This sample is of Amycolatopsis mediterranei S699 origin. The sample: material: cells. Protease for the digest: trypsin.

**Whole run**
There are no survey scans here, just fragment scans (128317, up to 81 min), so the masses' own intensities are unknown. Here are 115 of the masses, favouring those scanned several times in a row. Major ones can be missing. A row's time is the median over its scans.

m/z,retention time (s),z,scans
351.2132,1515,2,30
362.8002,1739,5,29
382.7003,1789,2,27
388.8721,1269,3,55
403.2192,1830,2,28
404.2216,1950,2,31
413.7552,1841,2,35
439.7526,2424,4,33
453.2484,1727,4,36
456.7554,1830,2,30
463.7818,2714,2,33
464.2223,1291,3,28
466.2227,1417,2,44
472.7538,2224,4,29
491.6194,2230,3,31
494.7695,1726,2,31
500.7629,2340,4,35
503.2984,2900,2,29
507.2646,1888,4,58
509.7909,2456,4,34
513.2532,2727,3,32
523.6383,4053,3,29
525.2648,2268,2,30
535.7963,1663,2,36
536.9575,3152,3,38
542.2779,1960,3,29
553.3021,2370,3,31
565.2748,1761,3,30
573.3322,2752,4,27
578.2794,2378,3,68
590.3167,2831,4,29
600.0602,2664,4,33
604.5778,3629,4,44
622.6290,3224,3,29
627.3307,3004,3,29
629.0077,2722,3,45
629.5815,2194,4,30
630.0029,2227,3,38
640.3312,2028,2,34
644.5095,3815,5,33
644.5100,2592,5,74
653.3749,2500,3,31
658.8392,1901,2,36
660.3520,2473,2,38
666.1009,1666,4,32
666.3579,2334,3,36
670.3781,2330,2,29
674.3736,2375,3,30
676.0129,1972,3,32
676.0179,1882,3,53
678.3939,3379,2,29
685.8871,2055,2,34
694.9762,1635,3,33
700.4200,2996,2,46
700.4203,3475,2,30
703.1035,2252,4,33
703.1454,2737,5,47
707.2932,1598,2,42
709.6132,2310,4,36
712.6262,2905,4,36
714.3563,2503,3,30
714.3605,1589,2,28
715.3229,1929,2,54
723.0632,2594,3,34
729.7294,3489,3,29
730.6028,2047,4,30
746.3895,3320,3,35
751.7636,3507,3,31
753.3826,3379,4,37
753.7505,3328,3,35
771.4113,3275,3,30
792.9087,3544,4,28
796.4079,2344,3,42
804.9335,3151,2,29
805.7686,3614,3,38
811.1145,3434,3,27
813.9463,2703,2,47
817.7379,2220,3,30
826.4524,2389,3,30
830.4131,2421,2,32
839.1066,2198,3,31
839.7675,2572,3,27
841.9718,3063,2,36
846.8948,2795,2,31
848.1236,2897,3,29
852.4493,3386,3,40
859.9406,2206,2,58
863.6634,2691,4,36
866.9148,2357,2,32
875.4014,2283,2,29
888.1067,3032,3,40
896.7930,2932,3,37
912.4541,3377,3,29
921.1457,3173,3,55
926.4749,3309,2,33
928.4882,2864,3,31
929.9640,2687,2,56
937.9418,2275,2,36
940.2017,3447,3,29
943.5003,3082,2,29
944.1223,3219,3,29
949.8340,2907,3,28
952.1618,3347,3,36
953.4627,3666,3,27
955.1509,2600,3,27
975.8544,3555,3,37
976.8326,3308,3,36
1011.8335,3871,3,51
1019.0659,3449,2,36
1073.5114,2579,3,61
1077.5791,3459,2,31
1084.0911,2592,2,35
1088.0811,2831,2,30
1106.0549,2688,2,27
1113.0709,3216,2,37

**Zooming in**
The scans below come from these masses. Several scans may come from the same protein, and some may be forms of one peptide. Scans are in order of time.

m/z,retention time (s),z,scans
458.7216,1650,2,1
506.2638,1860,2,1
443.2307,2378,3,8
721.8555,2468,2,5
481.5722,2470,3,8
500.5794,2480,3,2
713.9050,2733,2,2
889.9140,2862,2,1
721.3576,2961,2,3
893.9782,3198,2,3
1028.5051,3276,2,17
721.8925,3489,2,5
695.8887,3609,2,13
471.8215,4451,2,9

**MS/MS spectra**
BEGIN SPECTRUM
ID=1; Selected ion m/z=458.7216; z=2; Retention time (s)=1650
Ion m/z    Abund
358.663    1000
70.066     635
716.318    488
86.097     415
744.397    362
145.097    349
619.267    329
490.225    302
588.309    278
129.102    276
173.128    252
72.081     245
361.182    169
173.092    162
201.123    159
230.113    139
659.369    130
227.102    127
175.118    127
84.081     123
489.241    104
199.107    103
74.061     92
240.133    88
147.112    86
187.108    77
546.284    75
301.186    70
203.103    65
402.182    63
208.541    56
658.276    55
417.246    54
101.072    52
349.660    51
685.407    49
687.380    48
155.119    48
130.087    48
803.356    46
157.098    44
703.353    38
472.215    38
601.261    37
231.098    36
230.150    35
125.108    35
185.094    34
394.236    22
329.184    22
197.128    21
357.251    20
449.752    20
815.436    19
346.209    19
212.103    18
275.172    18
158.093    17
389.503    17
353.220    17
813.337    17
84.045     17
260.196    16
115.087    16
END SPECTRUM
Peak identities: y(1) (175.118) | y(3) (361.182) | y(4) (490.225) | y(5) (619.267) | y(6) (716.318) | y(6)++ (358.663) | y(7) (803.356) | y(7)++ (402.182) | b(2) (201.123) | y(1)-NH3 (158.093) | y(4)-H2O (472.215) | y(5)-H2O (601.261) | y(6)-H2O++ (349.660) | a(2) (173.128) | int SP-CO (157.098) | int SP (185.094) | int PE-CO (199.107) | int PE (227.102) | imm. P (70.066) | imm. E-H2O (84.045) | imm. L/I (86.097)
Proposed peptide: LSPEEGER, 99%
Protein: 10 kDa chaperonin (RAM_47195, A0A9R0UE76)
Likely co-fragmented peptide: TAGVVQGER/2 at m/z 458.74, with b(2) (173.092) | b(3) (230.113) | b(4) (329.184) | y(4) (489.241) | y(5) (588.309) | y(6) (687.380) | y(7) (744.397) | y(8) (815.436)

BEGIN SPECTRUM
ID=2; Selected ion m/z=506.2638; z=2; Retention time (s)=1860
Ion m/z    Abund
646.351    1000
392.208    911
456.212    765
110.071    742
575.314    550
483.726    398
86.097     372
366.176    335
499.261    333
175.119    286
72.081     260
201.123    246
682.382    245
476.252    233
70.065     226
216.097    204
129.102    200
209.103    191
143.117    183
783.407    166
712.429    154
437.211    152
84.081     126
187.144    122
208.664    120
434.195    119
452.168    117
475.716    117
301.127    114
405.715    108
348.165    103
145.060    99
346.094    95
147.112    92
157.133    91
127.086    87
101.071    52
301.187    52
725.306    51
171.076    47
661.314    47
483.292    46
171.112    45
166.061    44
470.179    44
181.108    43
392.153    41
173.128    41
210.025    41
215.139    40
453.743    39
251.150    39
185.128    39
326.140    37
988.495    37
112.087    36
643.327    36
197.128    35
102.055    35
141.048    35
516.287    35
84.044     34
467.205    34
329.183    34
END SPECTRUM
Peak identities: y(1) (175.119) | y(5) (575.314) | y(6) (646.351) | y(7) (783.407) | y(7)++ (392.208) | b(3) (366.176) | b(4) (437.211) | b(3)-H2O (348.165) | a(2) (201.123) | int AV-CO (143.117) | int AV (171.112) | int HA-CO (181.108) | int HA (209.103) | int IH (251.150) | imm. V (72.081) | imm. E-H2O (84.044) | imm. L/I (86.097) | imm. E (102.055) | imm. H (110.071) | imm. R-NH3 (112.087)
Proposed peptide: DIHAVATER, 99%
Protein: 10 kDa chaperonin (RAM_47195, A0A9R0UE76)

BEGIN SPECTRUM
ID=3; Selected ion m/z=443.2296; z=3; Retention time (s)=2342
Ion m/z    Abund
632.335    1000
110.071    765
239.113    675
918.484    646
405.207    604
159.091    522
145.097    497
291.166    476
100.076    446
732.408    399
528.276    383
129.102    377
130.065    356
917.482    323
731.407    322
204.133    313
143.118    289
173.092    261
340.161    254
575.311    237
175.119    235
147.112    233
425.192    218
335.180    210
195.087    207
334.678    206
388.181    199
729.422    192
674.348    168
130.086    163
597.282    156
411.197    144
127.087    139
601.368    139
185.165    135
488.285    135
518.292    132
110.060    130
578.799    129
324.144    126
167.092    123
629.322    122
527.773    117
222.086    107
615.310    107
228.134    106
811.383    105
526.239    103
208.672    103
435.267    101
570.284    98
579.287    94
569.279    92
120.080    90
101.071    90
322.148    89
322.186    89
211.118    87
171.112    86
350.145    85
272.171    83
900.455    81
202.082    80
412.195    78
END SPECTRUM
Peak identities: y(1) (147.112) | y(2) (204.133) | y(3) (291.166) | y(4) (405.207) | y(5) (518.292) | y(6) (575.311) | y(7) (632.335) | y(8) (731.407) | y(9) (917.482) | y(10)++ (527.773) | b(2) (173.092) | b(4) (411.197) | b(5) (597.282) | y(1)-H2O (129.102) | y(1)-NH3 (130.086) | y(4)-NH3 (388.181) | y(7)-NH3 (615.310) | y(9)-NH3 (900.455) | a(2) (145.097) | a(5) (569.279) | int GL-CO (143.118) | int GL (171.112) | int NS (202.082) | int TH-CO (211.118) | int LN (228.134) | int TH (239.113) | int TTH-H2O (322.148) | int HW (324.144) | int TTH (340.161) | int THW (425.192) | int TTHW (526.239) | imm. H (110.071) | imm. W (159.091)
Proposed peptide: ATTHWVGGLNSGK, 99%
Protein: Osmotically inducible protein OsmC (RAM_14980, A0A9R0U868)

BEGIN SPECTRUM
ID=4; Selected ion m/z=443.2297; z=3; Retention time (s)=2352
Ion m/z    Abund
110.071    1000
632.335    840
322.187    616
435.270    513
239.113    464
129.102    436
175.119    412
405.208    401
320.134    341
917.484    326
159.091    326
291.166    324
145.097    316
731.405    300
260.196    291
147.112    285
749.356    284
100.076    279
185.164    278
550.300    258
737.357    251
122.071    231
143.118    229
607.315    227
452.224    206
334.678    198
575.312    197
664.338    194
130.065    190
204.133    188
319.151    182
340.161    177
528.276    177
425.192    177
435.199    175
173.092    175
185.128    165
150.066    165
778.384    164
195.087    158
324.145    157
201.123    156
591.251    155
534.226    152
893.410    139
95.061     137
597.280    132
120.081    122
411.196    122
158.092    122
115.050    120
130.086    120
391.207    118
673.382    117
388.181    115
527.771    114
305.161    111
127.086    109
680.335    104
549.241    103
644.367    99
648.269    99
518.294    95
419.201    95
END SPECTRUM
Same precursor as scan 3 and at about the same time. Recurring here: that scan's y(3), y(4), y(5), y(6), y(7), y(8), y(9) and y(10)++.
Peak identities: y(1) (147.112) | y(2) (204.133) | y(3) (291.166) | y(4) (405.208) | y(5) (518.294) | y(6) (575.312) | y(7) (632.335) | y(8) (731.405) | y(9) (917.484) | y(10)++ (527.771) | b(2) (173.092) | b(4) (411.196) | b(5) (597.280) | y(1)-H2O (129.102) | y(1)-NH3 (130.086) | y(4)-NH3 (388.181) | a(2) (145.097) | precursor++ (664.338) | int TTH (340.161) | int THW (425.192) | imm. H (110.071) | imm. W (159.091)
Proposed peptide: ATTHWVGGLNSGK, 99%
Protein: Osmotically inducible protein OsmC (RAM_14980, A0A9R0U868)

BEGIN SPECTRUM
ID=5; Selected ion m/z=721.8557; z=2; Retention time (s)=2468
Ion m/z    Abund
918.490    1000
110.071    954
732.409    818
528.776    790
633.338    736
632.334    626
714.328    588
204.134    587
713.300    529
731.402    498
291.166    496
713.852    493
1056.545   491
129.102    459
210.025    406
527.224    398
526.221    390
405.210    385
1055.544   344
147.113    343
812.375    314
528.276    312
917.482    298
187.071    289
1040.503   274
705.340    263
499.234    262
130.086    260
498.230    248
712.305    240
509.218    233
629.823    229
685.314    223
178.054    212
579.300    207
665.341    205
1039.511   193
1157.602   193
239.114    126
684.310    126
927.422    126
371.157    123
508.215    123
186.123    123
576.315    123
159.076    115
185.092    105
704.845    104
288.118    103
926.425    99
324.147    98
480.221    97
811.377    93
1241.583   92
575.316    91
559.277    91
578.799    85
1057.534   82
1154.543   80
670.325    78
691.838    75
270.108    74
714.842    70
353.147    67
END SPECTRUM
Relative to scan 4, this peptide measures about 115.03 Da heavier. The peaks in common include that scan's y(1), y(2), y(3), y(4), y(6), y(7), y(8) and y(9). Moved by the same mass: scan 4's b(2) to 288.118 (b(3) here), b(4) to 526.221 (b(5) here), b(5) to 712.305 (b(6) here).
Peak identities: y(1) (147.113) | y(2) (204.134) | y(3) (291.166) | y(4) (405.210) | y(6) (575.316) | y(7) (632.334) | y(8) (731.402) | y(9) (917.482) | b(2) (187.071) | b(3) (288.118) | b(5) (526.221) | b(6) (712.305) | b(7) (811.377) | y(1)-H2O (129.102) | y(1)-NH3 (130.086) | y(2)-H2O (186.123) | b(3)-H2O (270.108) | b(4)-H2O (371.157) | b(5)-H2O (508.215) | a(2) (159.076) | a(5) (498.230) | a(6) (684.310) | imm. H (110.071)
Proposed peptide: DATTHWVGGLNSGK, 99%
Protein: Osmotically inducible protein OsmC (RAM_14980, A0A9R0U868)

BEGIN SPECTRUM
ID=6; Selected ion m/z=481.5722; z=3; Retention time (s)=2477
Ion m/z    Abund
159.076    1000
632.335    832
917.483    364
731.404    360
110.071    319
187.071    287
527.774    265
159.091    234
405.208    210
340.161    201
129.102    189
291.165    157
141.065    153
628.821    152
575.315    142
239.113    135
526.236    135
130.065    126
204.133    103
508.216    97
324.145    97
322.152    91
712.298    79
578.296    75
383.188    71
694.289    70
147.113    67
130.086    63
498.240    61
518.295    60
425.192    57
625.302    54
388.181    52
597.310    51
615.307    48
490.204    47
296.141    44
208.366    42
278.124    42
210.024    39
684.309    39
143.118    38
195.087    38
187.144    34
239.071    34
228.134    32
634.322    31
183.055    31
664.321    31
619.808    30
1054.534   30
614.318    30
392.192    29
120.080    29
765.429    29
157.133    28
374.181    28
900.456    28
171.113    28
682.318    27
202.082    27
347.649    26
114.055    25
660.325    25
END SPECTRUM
Same neutral mass as scan 5, at another charge and at about the same time. Shared peaks include that scan's y(1), y(2), y(3), y(4), y(6), y(7), y(8) and y(9).
Peak identities: y(1) (147.113) | y(2) (204.133) | y(3) (291.165) | y(4) (405.208) | y(5) (518.295) | y(6) (575.315) | y(7) (632.335) | y(8) (731.404) | y(9) (917.483) | y(10) (1054.534) | y(10)++ (527.774) | y(11)++ (578.296) | y(12)++ (628.821) | b(2) (187.071) | b(6) (712.298) | y(1)-H2O (129.102) | y(1)-NH3 (130.086) | y(4)-NH3 (388.181) | y(7)-H2O (614.318) | y(7)-NH3 (615.307) | y(9)-NH3 (900.456) | y(12)-H2O++ (619.808) | b(5)-H2O (508.216) | b(6)-H2O (694.289) | b(6)-H2O++ (347.649) | a(2) (159.076) | a(6) (684.309) | int GL-CO (143.118) | int GL (171.113) | int NS (202.082) | int LN (228.134) | int TH (239.113) | int TTH-H2O (322.152) | int HW (324.145) | int TTH (340.161) | int THW (425.192) | imm. H (110.071) | imm. W (159.091)
Proposed peptide: DATTHWVGGLNSGK, 99%
Protein: Osmotically inducible protein OsmC (RAM_14980, A0A9R0U868)

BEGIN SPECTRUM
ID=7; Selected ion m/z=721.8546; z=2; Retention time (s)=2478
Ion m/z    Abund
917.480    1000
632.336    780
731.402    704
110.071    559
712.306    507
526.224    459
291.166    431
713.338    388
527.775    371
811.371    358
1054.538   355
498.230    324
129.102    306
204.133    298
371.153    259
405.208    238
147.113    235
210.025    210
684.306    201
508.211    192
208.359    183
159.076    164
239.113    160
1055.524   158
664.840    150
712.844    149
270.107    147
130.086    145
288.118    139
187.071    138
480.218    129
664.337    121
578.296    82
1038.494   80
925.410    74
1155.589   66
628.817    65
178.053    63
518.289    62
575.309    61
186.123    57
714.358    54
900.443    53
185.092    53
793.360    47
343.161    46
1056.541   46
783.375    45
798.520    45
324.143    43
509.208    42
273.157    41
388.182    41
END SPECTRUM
Same neutral mass as scan 6, at another charge and at about the same time. Recurring here: that scan's y(6), y(7), y(8), y(9), y(10), y(10)++, y(11)++ and y(12)++.
Peak identities: y(1) (147.113) | y(2) (204.133) | y(3) (291.166) | y(4) (405.208) | y(5) (518.289) | y(6) (575.309) | y(7) (632.336) | y(8) (731.402) | y(9) (917.480) | y(10) (1054.538) | y(10)++ (527.775) | y(11) (1155.589) | y(11)++ (578.296) | y(12)++ (628.817) | y(13)++ (664.337) | b(2) (187.071) | b(3) (288.118) | b(5) (526.224) | b(6) (712.306) | b(7) (811.371) | b(9) (925.410) | b(10) (1038.494) | y(1)-H2O (129.102) | y(1)-NH3 (130.086) | y(2)-H2O (186.123) | y(3)-H2O (273.157) | y(4)-NH3 (388.182) | b(3)-H2O (270.107) | b(4)-H2O (371.153) | b(5)-H2O (508.211) | b(7)-H2O (793.360) | a(2) (159.076) | a(5) (498.230) | a(6) (684.306) | a(7) (783.375) | precursor-H2O++ (712.844) | precursor-NH3++ (713.338) | int TH (239.113) | int HW (324.143) | imm. H (110.071) | y(13)++ 13C (664.840)
Proposed peptide: DATTHWVGGLNSGK, 99%
Protein: Osmotically inducible protein OsmC (RAM_14980, A0A9R0U868)

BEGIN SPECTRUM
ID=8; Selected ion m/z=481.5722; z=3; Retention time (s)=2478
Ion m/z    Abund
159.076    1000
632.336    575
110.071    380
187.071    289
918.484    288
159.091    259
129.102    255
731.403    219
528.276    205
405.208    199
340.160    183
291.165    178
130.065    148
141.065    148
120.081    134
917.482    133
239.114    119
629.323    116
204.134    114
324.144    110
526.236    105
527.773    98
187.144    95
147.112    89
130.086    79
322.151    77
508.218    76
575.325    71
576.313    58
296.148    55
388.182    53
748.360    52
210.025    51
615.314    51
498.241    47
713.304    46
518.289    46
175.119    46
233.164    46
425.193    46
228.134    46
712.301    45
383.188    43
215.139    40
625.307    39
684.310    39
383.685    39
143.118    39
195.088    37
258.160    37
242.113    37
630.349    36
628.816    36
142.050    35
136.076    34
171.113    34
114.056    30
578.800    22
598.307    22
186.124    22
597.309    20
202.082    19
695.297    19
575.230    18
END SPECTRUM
Same precursor as scan 6 and at about the same time. Shared peaks include that scan's y(3), y(4), y(5), y(7), y(8), y(9), y(10)++ and y(12)++.
Peak identities: y(1) (147.112) | y(2) (204.134) | y(3) (291.165) | y(4) (405.208) | y(5) (518.289) | y(7) (632.336) | y(8) (731.403) | y(9) (917.482) | y(10)++ (527.773) | y(12)++ (628.816) | b(2) (187.071) | b(6) (712.301) | y(1)-H2O (129.102) | y(1)-NH3 (130.086) | y(2)-H2O (186.124) | y(4)-NH3 (388.182) | y(7)-NH3 (615.314) | b(5)-H2O (508.218) | a(2) (159.076) | a(6) (684.310) | int GL-CO (143.118) | int GL (171.113) | int NS (202.082) | int LN (228.134) | int TH (239.114) | int HW-CO (296.148) | int TTH-H2O (322.151) | int HW (324.144) | int TTH (340.160) | int THW (425.193) | int TTHW (526.236) | imm. H (110.071) | imm. W (159.091)
Proposed peptide: DATTHWVGGLNSGK, 99%
Protein: Osmotically inducible protein OsmC (RAM_14980, A0A9R0U868)

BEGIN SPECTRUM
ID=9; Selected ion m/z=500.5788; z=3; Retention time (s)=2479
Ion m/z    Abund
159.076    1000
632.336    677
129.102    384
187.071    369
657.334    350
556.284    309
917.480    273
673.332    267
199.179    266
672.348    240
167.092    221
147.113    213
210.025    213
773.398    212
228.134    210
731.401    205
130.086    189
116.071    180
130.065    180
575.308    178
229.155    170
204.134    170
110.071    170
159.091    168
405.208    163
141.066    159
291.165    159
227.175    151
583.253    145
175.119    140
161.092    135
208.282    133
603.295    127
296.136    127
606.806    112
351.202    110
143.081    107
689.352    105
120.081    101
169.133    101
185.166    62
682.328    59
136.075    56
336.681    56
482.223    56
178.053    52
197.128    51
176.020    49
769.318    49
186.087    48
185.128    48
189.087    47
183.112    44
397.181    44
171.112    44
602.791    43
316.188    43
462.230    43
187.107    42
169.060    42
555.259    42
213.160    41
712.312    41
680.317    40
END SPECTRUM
Against scan 5, this peptide measures about 57.02 Da heavier. The peaks in common include scan 5's y(1), y(2), y(3), y(4), y(6), y(7), y(8) and y(9). Moved by the same mass: scan 5's b(5) to 583.253, b(6) to 769.318.
Peak identities: y(1) (147.113) | y(2) (204.134) | y(3) (291.165) | y(4) (405.208) | y(6) (575.308) | y(7) (632.336) | y(8) (731.401) | y(9) (917.480) | y(10)++ (556.284) | y(11)++ (606.806) | y(12)++ (657.334) | b(2) (187.071) | b(5) (583.253) | b(6) (769.318) | y(1)-H2O (129.102) | y(1)-NH3 (130.086) | y(2)-NH3 (187.107) | b(2)-H2O (169.060) | a(2) (159.076) | int GL (171.112) | int LN (228.134) | int TH(cam) (296.136) | int TTH(cam) (397.181) | imm. H (110.071) | imm. W (159.091)
Proposed peptide: DATTH(cam)WVGGLNSGK, 90%
Protein: Osmotically inducible protein OsmC (RAM_14980, A0A9R0U868)

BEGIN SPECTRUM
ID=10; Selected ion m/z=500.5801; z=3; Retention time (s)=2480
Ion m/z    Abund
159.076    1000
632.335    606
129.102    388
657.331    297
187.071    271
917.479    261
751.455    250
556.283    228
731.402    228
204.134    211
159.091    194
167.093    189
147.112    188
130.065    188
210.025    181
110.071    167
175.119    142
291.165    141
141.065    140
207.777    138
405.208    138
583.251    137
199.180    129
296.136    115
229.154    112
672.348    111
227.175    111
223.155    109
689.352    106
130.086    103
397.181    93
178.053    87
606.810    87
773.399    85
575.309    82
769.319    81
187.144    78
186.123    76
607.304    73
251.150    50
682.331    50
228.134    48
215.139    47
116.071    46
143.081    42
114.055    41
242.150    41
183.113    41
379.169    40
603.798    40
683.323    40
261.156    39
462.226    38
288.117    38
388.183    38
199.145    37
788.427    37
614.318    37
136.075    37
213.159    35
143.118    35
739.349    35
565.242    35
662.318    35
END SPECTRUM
The same precursor as scan 9 and at about the same time. Recurring here: scan 9's y(4), y(6), y(7), y(8), y(9), y(10)++, y(11)++ and y(12)++.
Peak identities: y(1) (147.112) | y(2) (204.134) | y(3) (291.165) | y(4) (405.208) | y(6) (575.309) | y(7) (632.335) | y(8) (731.402) | y(9) (917.479) | y(10)++ (556.283) | y(11)++ (606.810) | y(12)++ (657.331) | b(2) (187.071) | b(3) (288.117) | b(5) (583.251) | b(6) (769.319) | y(1)-H2O (129.102) | y(1)-NH3 (130.086) | y(2)-H2O (186.123) | y(4)-NH3 (388.183) | y(7)-H2O (614.318) | a(2) (159.076) | int LN (228.134) | int TH(cam) (296.136) | int TTH(cam)-H2O (379.169) | int TTH(cam) (397.181) | imm. H (110.071) | imm. W (159.091)
Proposed peptide: DATTH(cam)WVGGLNSGK, 90%
Protein: Osmotically inducible protein OsmC (RAM_14980, A0A9R0U868)

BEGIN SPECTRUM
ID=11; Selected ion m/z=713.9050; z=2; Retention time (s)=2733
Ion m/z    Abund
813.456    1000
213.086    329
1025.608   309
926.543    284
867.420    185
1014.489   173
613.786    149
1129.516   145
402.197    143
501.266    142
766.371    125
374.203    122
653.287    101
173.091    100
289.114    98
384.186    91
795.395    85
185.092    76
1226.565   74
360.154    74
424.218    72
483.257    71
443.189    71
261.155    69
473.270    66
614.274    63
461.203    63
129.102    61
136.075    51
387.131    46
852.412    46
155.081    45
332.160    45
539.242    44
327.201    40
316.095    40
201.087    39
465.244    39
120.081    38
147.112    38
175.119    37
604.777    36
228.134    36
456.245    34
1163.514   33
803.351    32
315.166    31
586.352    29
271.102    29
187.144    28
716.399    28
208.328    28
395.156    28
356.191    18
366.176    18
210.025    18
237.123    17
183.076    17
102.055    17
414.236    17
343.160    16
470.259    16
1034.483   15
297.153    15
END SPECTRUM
Peak identities: y(1) (175.119) | y(7) (716.399) | y(8) (813.456) | y(9) (926.543) | y(10) (1025.608) | b(4) (289.114) | b(5) (402.197) | b(6) (501.266) | b(4)-H2O (271.102) | b(5)-H2O (384.186) | b(6)-H2O (483.257) | a(5) (374.203) | a(6) (473.270) | int AT-H2O (155.081) | int AT (173.091) | int QV (228.134) | int SGGI (315.166) | int GGIV (327.201)
Proposed peptide: SSGGIVIPATAQVAR, 90%
Protein: 10 kDa chaperonin (RAM_47195, A0A9R0UE76)

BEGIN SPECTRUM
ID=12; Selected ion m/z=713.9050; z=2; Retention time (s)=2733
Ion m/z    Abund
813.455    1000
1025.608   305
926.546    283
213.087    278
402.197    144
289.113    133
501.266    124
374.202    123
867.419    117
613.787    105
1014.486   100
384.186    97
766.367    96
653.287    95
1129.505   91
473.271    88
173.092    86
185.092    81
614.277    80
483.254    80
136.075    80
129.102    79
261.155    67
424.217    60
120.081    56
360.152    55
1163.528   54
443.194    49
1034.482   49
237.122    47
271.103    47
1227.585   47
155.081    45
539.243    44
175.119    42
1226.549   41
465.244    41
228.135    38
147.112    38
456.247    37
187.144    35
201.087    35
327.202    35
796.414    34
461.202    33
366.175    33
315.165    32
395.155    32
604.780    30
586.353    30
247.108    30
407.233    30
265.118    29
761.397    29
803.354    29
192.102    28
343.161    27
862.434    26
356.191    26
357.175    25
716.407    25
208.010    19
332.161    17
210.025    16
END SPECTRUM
Same precursor as scan 11 and at about the same time. Recurring here: scan 11's b(4), b(5), b(6), y(1), y(7), y(8), y(9) and y(10).
Peak identities: y(1) (175.119) | y(7) (716.407) | y(8) (813.455) | y(8)++ (407.233) | y(9) (926.546) | y(10) (1025.608) | b(4) (289.113) | b(5) (402.197) | b(6) (501.266) | b(4)-H2O (271.103) | b(5)-H2O (384.186) | b(6)-H2O (483.254) | a(5) (374.202) | a(6) (473.271) | int AT-H2O (155.081) | int AT (173.092) | int QV (228.135) | int SGGI (315.165) | int GGIV (327.202)
Proposed peptide: SSGGIVIPATAQVAR, 90%
Protein: 10 kDa chaperonin (RAM_47195, A0A9R0UE76)

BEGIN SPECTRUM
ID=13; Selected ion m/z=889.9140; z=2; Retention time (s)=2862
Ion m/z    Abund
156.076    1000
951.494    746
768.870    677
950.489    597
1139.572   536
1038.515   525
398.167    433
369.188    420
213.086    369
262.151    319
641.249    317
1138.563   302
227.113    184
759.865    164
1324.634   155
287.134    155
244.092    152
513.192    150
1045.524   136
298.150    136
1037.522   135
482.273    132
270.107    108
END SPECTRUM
Peak identities: y(1) (156.076) | y(2) (227.113) | y(3) (298.150) | y(4) (369.188) | y(5) (482.273) | y(9) (950.489) | y(10) (1037.522) | y(11) (1138.563) | b(3) (244.092) | b(6) (513.192) | b(7) (641.249) | int DP (213.086) | int GDP (270.107) | int GQT (287.134) | int PDGQ (398.167)
Proposed peptide: AGDPDGQTSPEELIAAAH, 99%
Protein: Osmotically inducible protein OsmC (RAM_14980, A0A9R0U868)

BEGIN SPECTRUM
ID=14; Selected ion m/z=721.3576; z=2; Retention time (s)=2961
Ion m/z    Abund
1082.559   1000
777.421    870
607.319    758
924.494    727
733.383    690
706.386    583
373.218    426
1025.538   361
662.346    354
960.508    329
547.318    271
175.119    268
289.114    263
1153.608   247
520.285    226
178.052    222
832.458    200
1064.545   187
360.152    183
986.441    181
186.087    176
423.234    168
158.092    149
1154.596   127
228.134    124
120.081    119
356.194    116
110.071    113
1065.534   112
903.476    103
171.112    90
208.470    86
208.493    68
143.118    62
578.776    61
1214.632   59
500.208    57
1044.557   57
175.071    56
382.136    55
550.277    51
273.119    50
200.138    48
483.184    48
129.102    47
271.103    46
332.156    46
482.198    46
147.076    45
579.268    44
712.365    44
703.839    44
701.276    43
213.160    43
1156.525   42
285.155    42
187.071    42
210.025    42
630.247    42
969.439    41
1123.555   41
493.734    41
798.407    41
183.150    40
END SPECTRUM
Peak identities: y(1) (175.119) | y(3) (373.218) | y(4) (520.285) | y(5) (607.319) | y(6) (706.386) | y(7) (777.421) | y(8) (924.494) | y(9) (1025.538) | y(10) (1082.559) | y(11) (1153.608) | b(2) (175.071) | b(3) (289.114) | b(4) (360.152) | y(1)-NH3 (158.092) | y(3)-NH3 (356.194) | y(10)-H2O (1064.545) | y(10)-NH3 (1065.534) | b(3)-H2O (271.103) | b(6)-H2O (500.208) | a(2) (147.076) | a(4) (332.156) | int AV-CO (143.118) | int AV (171.112) | int NA (186.087) | int SNA (273.119) | imm. F (120.081)
Proposed peptide: SSNAGTFAVSFPTR, 99%
Protein: Osmotically inducible protein OsmC (RAM_14980, A0A9R0U868)

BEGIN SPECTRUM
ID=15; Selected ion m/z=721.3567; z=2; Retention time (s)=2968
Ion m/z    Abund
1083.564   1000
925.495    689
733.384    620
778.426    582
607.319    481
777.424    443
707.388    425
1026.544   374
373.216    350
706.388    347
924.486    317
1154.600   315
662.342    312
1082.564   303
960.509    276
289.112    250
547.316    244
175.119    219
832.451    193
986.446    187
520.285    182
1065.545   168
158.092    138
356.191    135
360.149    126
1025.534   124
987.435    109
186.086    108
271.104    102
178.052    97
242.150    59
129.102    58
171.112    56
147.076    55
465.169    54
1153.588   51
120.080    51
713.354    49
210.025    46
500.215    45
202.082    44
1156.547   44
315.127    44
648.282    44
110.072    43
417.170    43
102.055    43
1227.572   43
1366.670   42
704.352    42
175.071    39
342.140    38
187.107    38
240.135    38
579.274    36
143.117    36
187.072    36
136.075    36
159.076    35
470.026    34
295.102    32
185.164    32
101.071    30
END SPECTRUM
Same precursor as scan 14 and at about the same time. Shared peaks include that scan's y(4), y(5), y(6), y(7), y(8), y(9), y(10) and y(11).
Peak identities: y(1) (175.119) | y(3) (373.216) | y(4) (520.285) | y(5) (607.319) | y(6) (706.388) | y(7) (777.424) | y(8) (924.486) | y(9) (1025.534) | y(10) (1082.564) | y(11) (1153.588) | b(2) (175.071) | b(3) (289.112) | b(4) (360.149) | b(5) (417.170) | y(1)-NH3 (158.092) | y(3)-NH3 (356.191) | y(10)-NH3 (1065.545) | b(3)-H2O (271.104) | b(4)-H2O (342.140) | b(6)-H2O (500.215) | a(2) (147.076) | imm. F (120.080)
Proposed peptide: SSNAGTFAVSFPTR, 99%
Protein: Osmotically inducible protein OsmC (RAM_14980, A0A9R0U868)

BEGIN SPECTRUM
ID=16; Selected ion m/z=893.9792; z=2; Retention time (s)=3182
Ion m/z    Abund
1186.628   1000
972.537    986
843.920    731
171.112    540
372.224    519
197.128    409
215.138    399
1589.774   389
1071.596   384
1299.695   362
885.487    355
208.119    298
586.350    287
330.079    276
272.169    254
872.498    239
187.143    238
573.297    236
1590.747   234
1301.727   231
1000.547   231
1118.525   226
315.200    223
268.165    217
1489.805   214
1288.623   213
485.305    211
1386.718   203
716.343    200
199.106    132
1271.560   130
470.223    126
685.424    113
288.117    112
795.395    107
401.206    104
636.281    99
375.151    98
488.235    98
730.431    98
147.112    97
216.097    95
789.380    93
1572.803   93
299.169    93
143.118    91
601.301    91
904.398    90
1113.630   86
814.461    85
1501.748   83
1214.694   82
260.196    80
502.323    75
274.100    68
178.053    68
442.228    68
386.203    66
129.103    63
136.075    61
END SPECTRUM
Peak identities: y(1) (147.112) | y(3) (315.200) | y(4) (372.224) | y(5) (485.305) | y(6) (586.350) | y(7) (685.424) | y(8) (814.461) | y(9) (885.487) | y(10) (972.537) | y(11) (1071.596) | y(12) (1186.628) | y(13) (1299.695) | y(14) (1386.718) | y(15) (1501.748) | y(16) (1572.803) | b(2) (215.138) | b(4) (401.206) | b(5) (488.235) | b(7) (716.343) | y(1)-H2O (129.103) | b(2)-H2O (197.128) | b(3)-H2O (268.165) | b(5)-H2O (470.223) | a(2) (187.143) | int LG-CO (143.118) | int LG (171.112) | int ADS (274.100) | int TAD (288.117) | int TADS (375.151)
Proposed peptide: LTADSIDVSAEVTLGPAK, 99%
Protein: Osmotically inducible protein OsmC (RAM_14980, A0A9R0U868)

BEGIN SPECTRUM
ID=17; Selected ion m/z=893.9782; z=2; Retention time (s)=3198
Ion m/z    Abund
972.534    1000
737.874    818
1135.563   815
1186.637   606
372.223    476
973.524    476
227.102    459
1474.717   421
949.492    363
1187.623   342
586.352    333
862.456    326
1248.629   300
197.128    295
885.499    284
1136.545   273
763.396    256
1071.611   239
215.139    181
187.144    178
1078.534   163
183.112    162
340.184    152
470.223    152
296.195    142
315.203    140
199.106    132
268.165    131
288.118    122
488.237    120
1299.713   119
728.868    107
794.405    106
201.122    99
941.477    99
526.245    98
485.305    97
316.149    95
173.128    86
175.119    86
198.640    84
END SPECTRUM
Same precursor as scan 16 and at about the same time. Shared peaks include that scan's y(4), y(5), y(6), y(9), y(10), y(11), y(12) and y(13).
Peak identities: y(3) (315.203) | y(4) (372.223) | y(5) (485.305) | y(6) (586.352) | y(9) (885.499) | y(10) (972.534) | y(11) (1071.611) | y(12) (1186.637) | y(13) (1299.713) | b(2) (215.139) | b(5) (488.237) | y(2)-NH3 (201.122) | b(2)-H2O (197.128) | b(3)-H2O (268.165) | b(5)-H2O (470.223) | a(2) (187.144) | int TAD (288.118) | int DSI (316.149)
Proposed peptide: LTADSIDVSAEVTLGPAK, 99%
Protein: Osmotically inducible protein OsmC (RAM_14980, A0A9R0U868)

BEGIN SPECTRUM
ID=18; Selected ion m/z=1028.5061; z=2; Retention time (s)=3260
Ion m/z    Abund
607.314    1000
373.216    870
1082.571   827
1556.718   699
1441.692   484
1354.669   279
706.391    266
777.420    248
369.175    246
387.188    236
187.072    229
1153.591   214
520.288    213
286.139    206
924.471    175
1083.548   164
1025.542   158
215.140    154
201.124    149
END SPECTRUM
Relative to scan 14, the neutral mass is about 614.30 Da heavier. Recurring here: that scan's y(3), y(4), y(5), y(6), y(7), y(9), y(10) and y(11).
Peak identities: y(3) (373.216) | y(4) (520.288) | y(5) (607.314) | y(6) (706.391) | y(7) (777.420) | y(9) (1025.542) | y(10) (1082.571) | y(11) (1153.591) | y(13) (1354.669) | y(14) (1441.692) | y(15) (1556.718) | b(2) (187.072) | b(3) (286.139) | b(4) (387.188) | b(4)-H2O (369.175) | int VT (201.124) | int TL (215.140)
Proposed peptide: GEVTLDSSNAGTFAVSFPTR, 99%
Protein: Osmotically inducible protein OsmC (RAM_14980, A0A9R0U868)

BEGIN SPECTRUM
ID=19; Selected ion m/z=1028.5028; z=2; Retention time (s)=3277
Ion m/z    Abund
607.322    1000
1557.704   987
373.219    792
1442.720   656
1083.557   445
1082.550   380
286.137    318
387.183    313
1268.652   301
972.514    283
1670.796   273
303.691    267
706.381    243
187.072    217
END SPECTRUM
The same precursor as scan 18 and at about the same time. Shared peaks include that scan's b(2), b(3), b(4), y(3), y(5), y(6) and y(10).
Peak identities: y(3) (373.219) | y(5) (607.322) | y(6) (706.381) | y(10) (1082.550) | b(2) (187.072) | b(3) (286.137) | b(4) (387.183) | y(10) 13C (1083.557)
Proposed peptide: GEVTLDSSNAGTFAVSFPTR, 90%
Protein: Osmotically inducible protein OsmC (RAM_14980, A0A9R0U868)

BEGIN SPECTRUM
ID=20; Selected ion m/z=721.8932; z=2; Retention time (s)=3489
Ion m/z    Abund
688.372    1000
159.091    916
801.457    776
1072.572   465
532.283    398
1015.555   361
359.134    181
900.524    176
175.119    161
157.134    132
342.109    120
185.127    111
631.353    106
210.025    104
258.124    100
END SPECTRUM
Peak identities: y(1) (175.119) | y(5) (532.283) | y(6) (631.353) | y(7) (688.372) | y(8) (801.457) | y(9) (900.524) | y(10) (1015.555) | y(11) (1072.572) | b(2) (185.127) | a(2) (157.134) | int AW (258.124) | int WGD (359.134) | imm. W (159.091)
Proposed peptide: LAWGDVLGVGNSVR, 99%
Protein: 10 kDa chaperonin (RAM_47195, A0A9R0UE76)

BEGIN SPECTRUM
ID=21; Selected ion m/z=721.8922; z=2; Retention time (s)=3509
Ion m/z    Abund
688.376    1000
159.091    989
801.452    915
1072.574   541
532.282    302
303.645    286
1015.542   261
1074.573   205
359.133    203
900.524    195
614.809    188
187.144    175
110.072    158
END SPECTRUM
Same precursor as scan 20 and at about the same time. Shared peaks include that scan's y(5), y(7), y(8), y(9), y(10) and y(11).
Peak identities: y(5) (532.282) | y(7) (688.376) | y(8) (801.452) | y(9) (900.524) | y(10) (1015.542) | y(11) (1072.574) | int WGD (359.133) | imm. W (159.091)
Proposed peptide: LAWGDVLGVGNSVR, 90%
Protein: 10 kDa chaperonin (RAM_47195, A0A9R0UE76)

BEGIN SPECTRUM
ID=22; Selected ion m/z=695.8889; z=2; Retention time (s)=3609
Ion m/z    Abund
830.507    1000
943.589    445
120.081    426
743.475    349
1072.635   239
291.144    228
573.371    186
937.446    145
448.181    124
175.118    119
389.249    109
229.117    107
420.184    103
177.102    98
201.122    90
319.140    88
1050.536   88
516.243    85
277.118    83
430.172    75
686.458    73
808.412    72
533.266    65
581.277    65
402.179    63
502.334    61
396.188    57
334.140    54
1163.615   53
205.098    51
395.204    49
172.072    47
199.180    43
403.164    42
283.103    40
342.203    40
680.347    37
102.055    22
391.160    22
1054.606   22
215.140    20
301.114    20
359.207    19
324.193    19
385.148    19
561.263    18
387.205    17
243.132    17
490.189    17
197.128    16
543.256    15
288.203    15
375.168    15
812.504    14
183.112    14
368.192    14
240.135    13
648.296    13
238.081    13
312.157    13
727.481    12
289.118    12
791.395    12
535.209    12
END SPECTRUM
Peak identities: y(1) (175.118) | y(2) (288.203) | y(3) (389.249) | y(4) (502.334) | y(5) (573.371) | y(6) (686.458) | y(7) (743.475) | y(8) (830.507) | y(9) (943.589) | y(10) (1072.635) | b(3) (172.072) | b(4) (319.140) | b(5) (448.181) | b(6) (561.263) | b(7) (648.296) | y(8)-H2O (812.504) | b(5)-H2O (430.172) | b(6)-H2O (543.256) | a(4) (291.144) | a(5) (420.184) | int GF-CO (177.102) | int IS-H2O (183.112) | int IT-H2O (197.128) | int IS (201.122) | int GF (205.098) | int IT (215.140) | int EI (243.132) | int FE (277.118) | int GFE (334.140) | int GGFE (391.160) | imm. E (102.055) | imm. F (120.081)
Proposed peptide: GGGFEISGIAITLR, 99%
Protein: Osmotically inducible protein OsmC (RAM_14980, A0A9R0U868)

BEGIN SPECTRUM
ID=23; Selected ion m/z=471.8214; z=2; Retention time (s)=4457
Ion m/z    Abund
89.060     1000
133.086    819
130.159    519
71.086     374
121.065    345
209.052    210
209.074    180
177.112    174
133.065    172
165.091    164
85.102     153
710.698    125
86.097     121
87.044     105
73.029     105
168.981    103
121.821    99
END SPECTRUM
Peak identities: -
Proposed peptide: unassigned

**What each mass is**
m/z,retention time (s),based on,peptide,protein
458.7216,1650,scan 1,LSPEEGER,10 kDa chaperonin (A0A9R0UE76)
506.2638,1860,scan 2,DIHAVATER,10 kDa chaperonin (A0A9R0UE76)
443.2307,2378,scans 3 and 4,ATTHWVGGLNSGK,Osmotically inducible protein OsmC (A0A9R0U868)
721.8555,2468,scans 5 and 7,DATTHWVGGLNSGK,Osmotically inducible protein OsmC (A0A9R0U868)
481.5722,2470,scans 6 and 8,DATTHWVGGLNSGK,Osmotically inducible protein OsmC (A0A9R0U868)
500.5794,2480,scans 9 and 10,DATTH(cam)WVGGLNSGK,Osmotically inducible protein OsmC (A0A9R0U868)
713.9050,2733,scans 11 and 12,SSGGIVIPATAQVAR,10 kDa chaperonin (A0A9R0UE76)
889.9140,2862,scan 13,AGDPDGQTSPEELIAAAH,Osmotically inducible protein OsmC (A0A9R0U868)
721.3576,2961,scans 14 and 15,SSNAGTFAVSFPTR,Osmotically inducible protein OsmC (A0A9R0U868)
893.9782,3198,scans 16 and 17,LTADSIDVSAEVTLGPAK,Osmotically inducible protein OsmC (A0A9R0U868)
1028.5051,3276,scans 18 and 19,GEVTLDSSNAGTFAVSFPTR,Osmotically inducible protein OsmC (A0A9R0U868)
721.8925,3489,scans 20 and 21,LAWGDVLGVGNSVR,10 kDa chaperonin (A0A9R0UE76)
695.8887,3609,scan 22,GGGFEISGIAITLR,Osmotically inducible protein OsmC (A0A9R0U868)
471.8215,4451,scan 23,no label,-

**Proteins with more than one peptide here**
- Scans 1, 2, 11, 12, 20 and 21: 4 peptides of 10 kDa chaperonin (RAM_47195, A0A9R0UE76). These scans cover residues 23-30, 32-46, 48-61 and 93-101 of its 110 residues.
- Scans 3, 4, 5, 6, 7, 8, 9, 10, 13, 14, 15, 16, 17, 18, 19 and 22: 7 peptides of Osmotically inducible protein OsmC (RAM_14980, A0A9R0U868). These scans cover residues 5-56 and 73-104 of its 144 residues.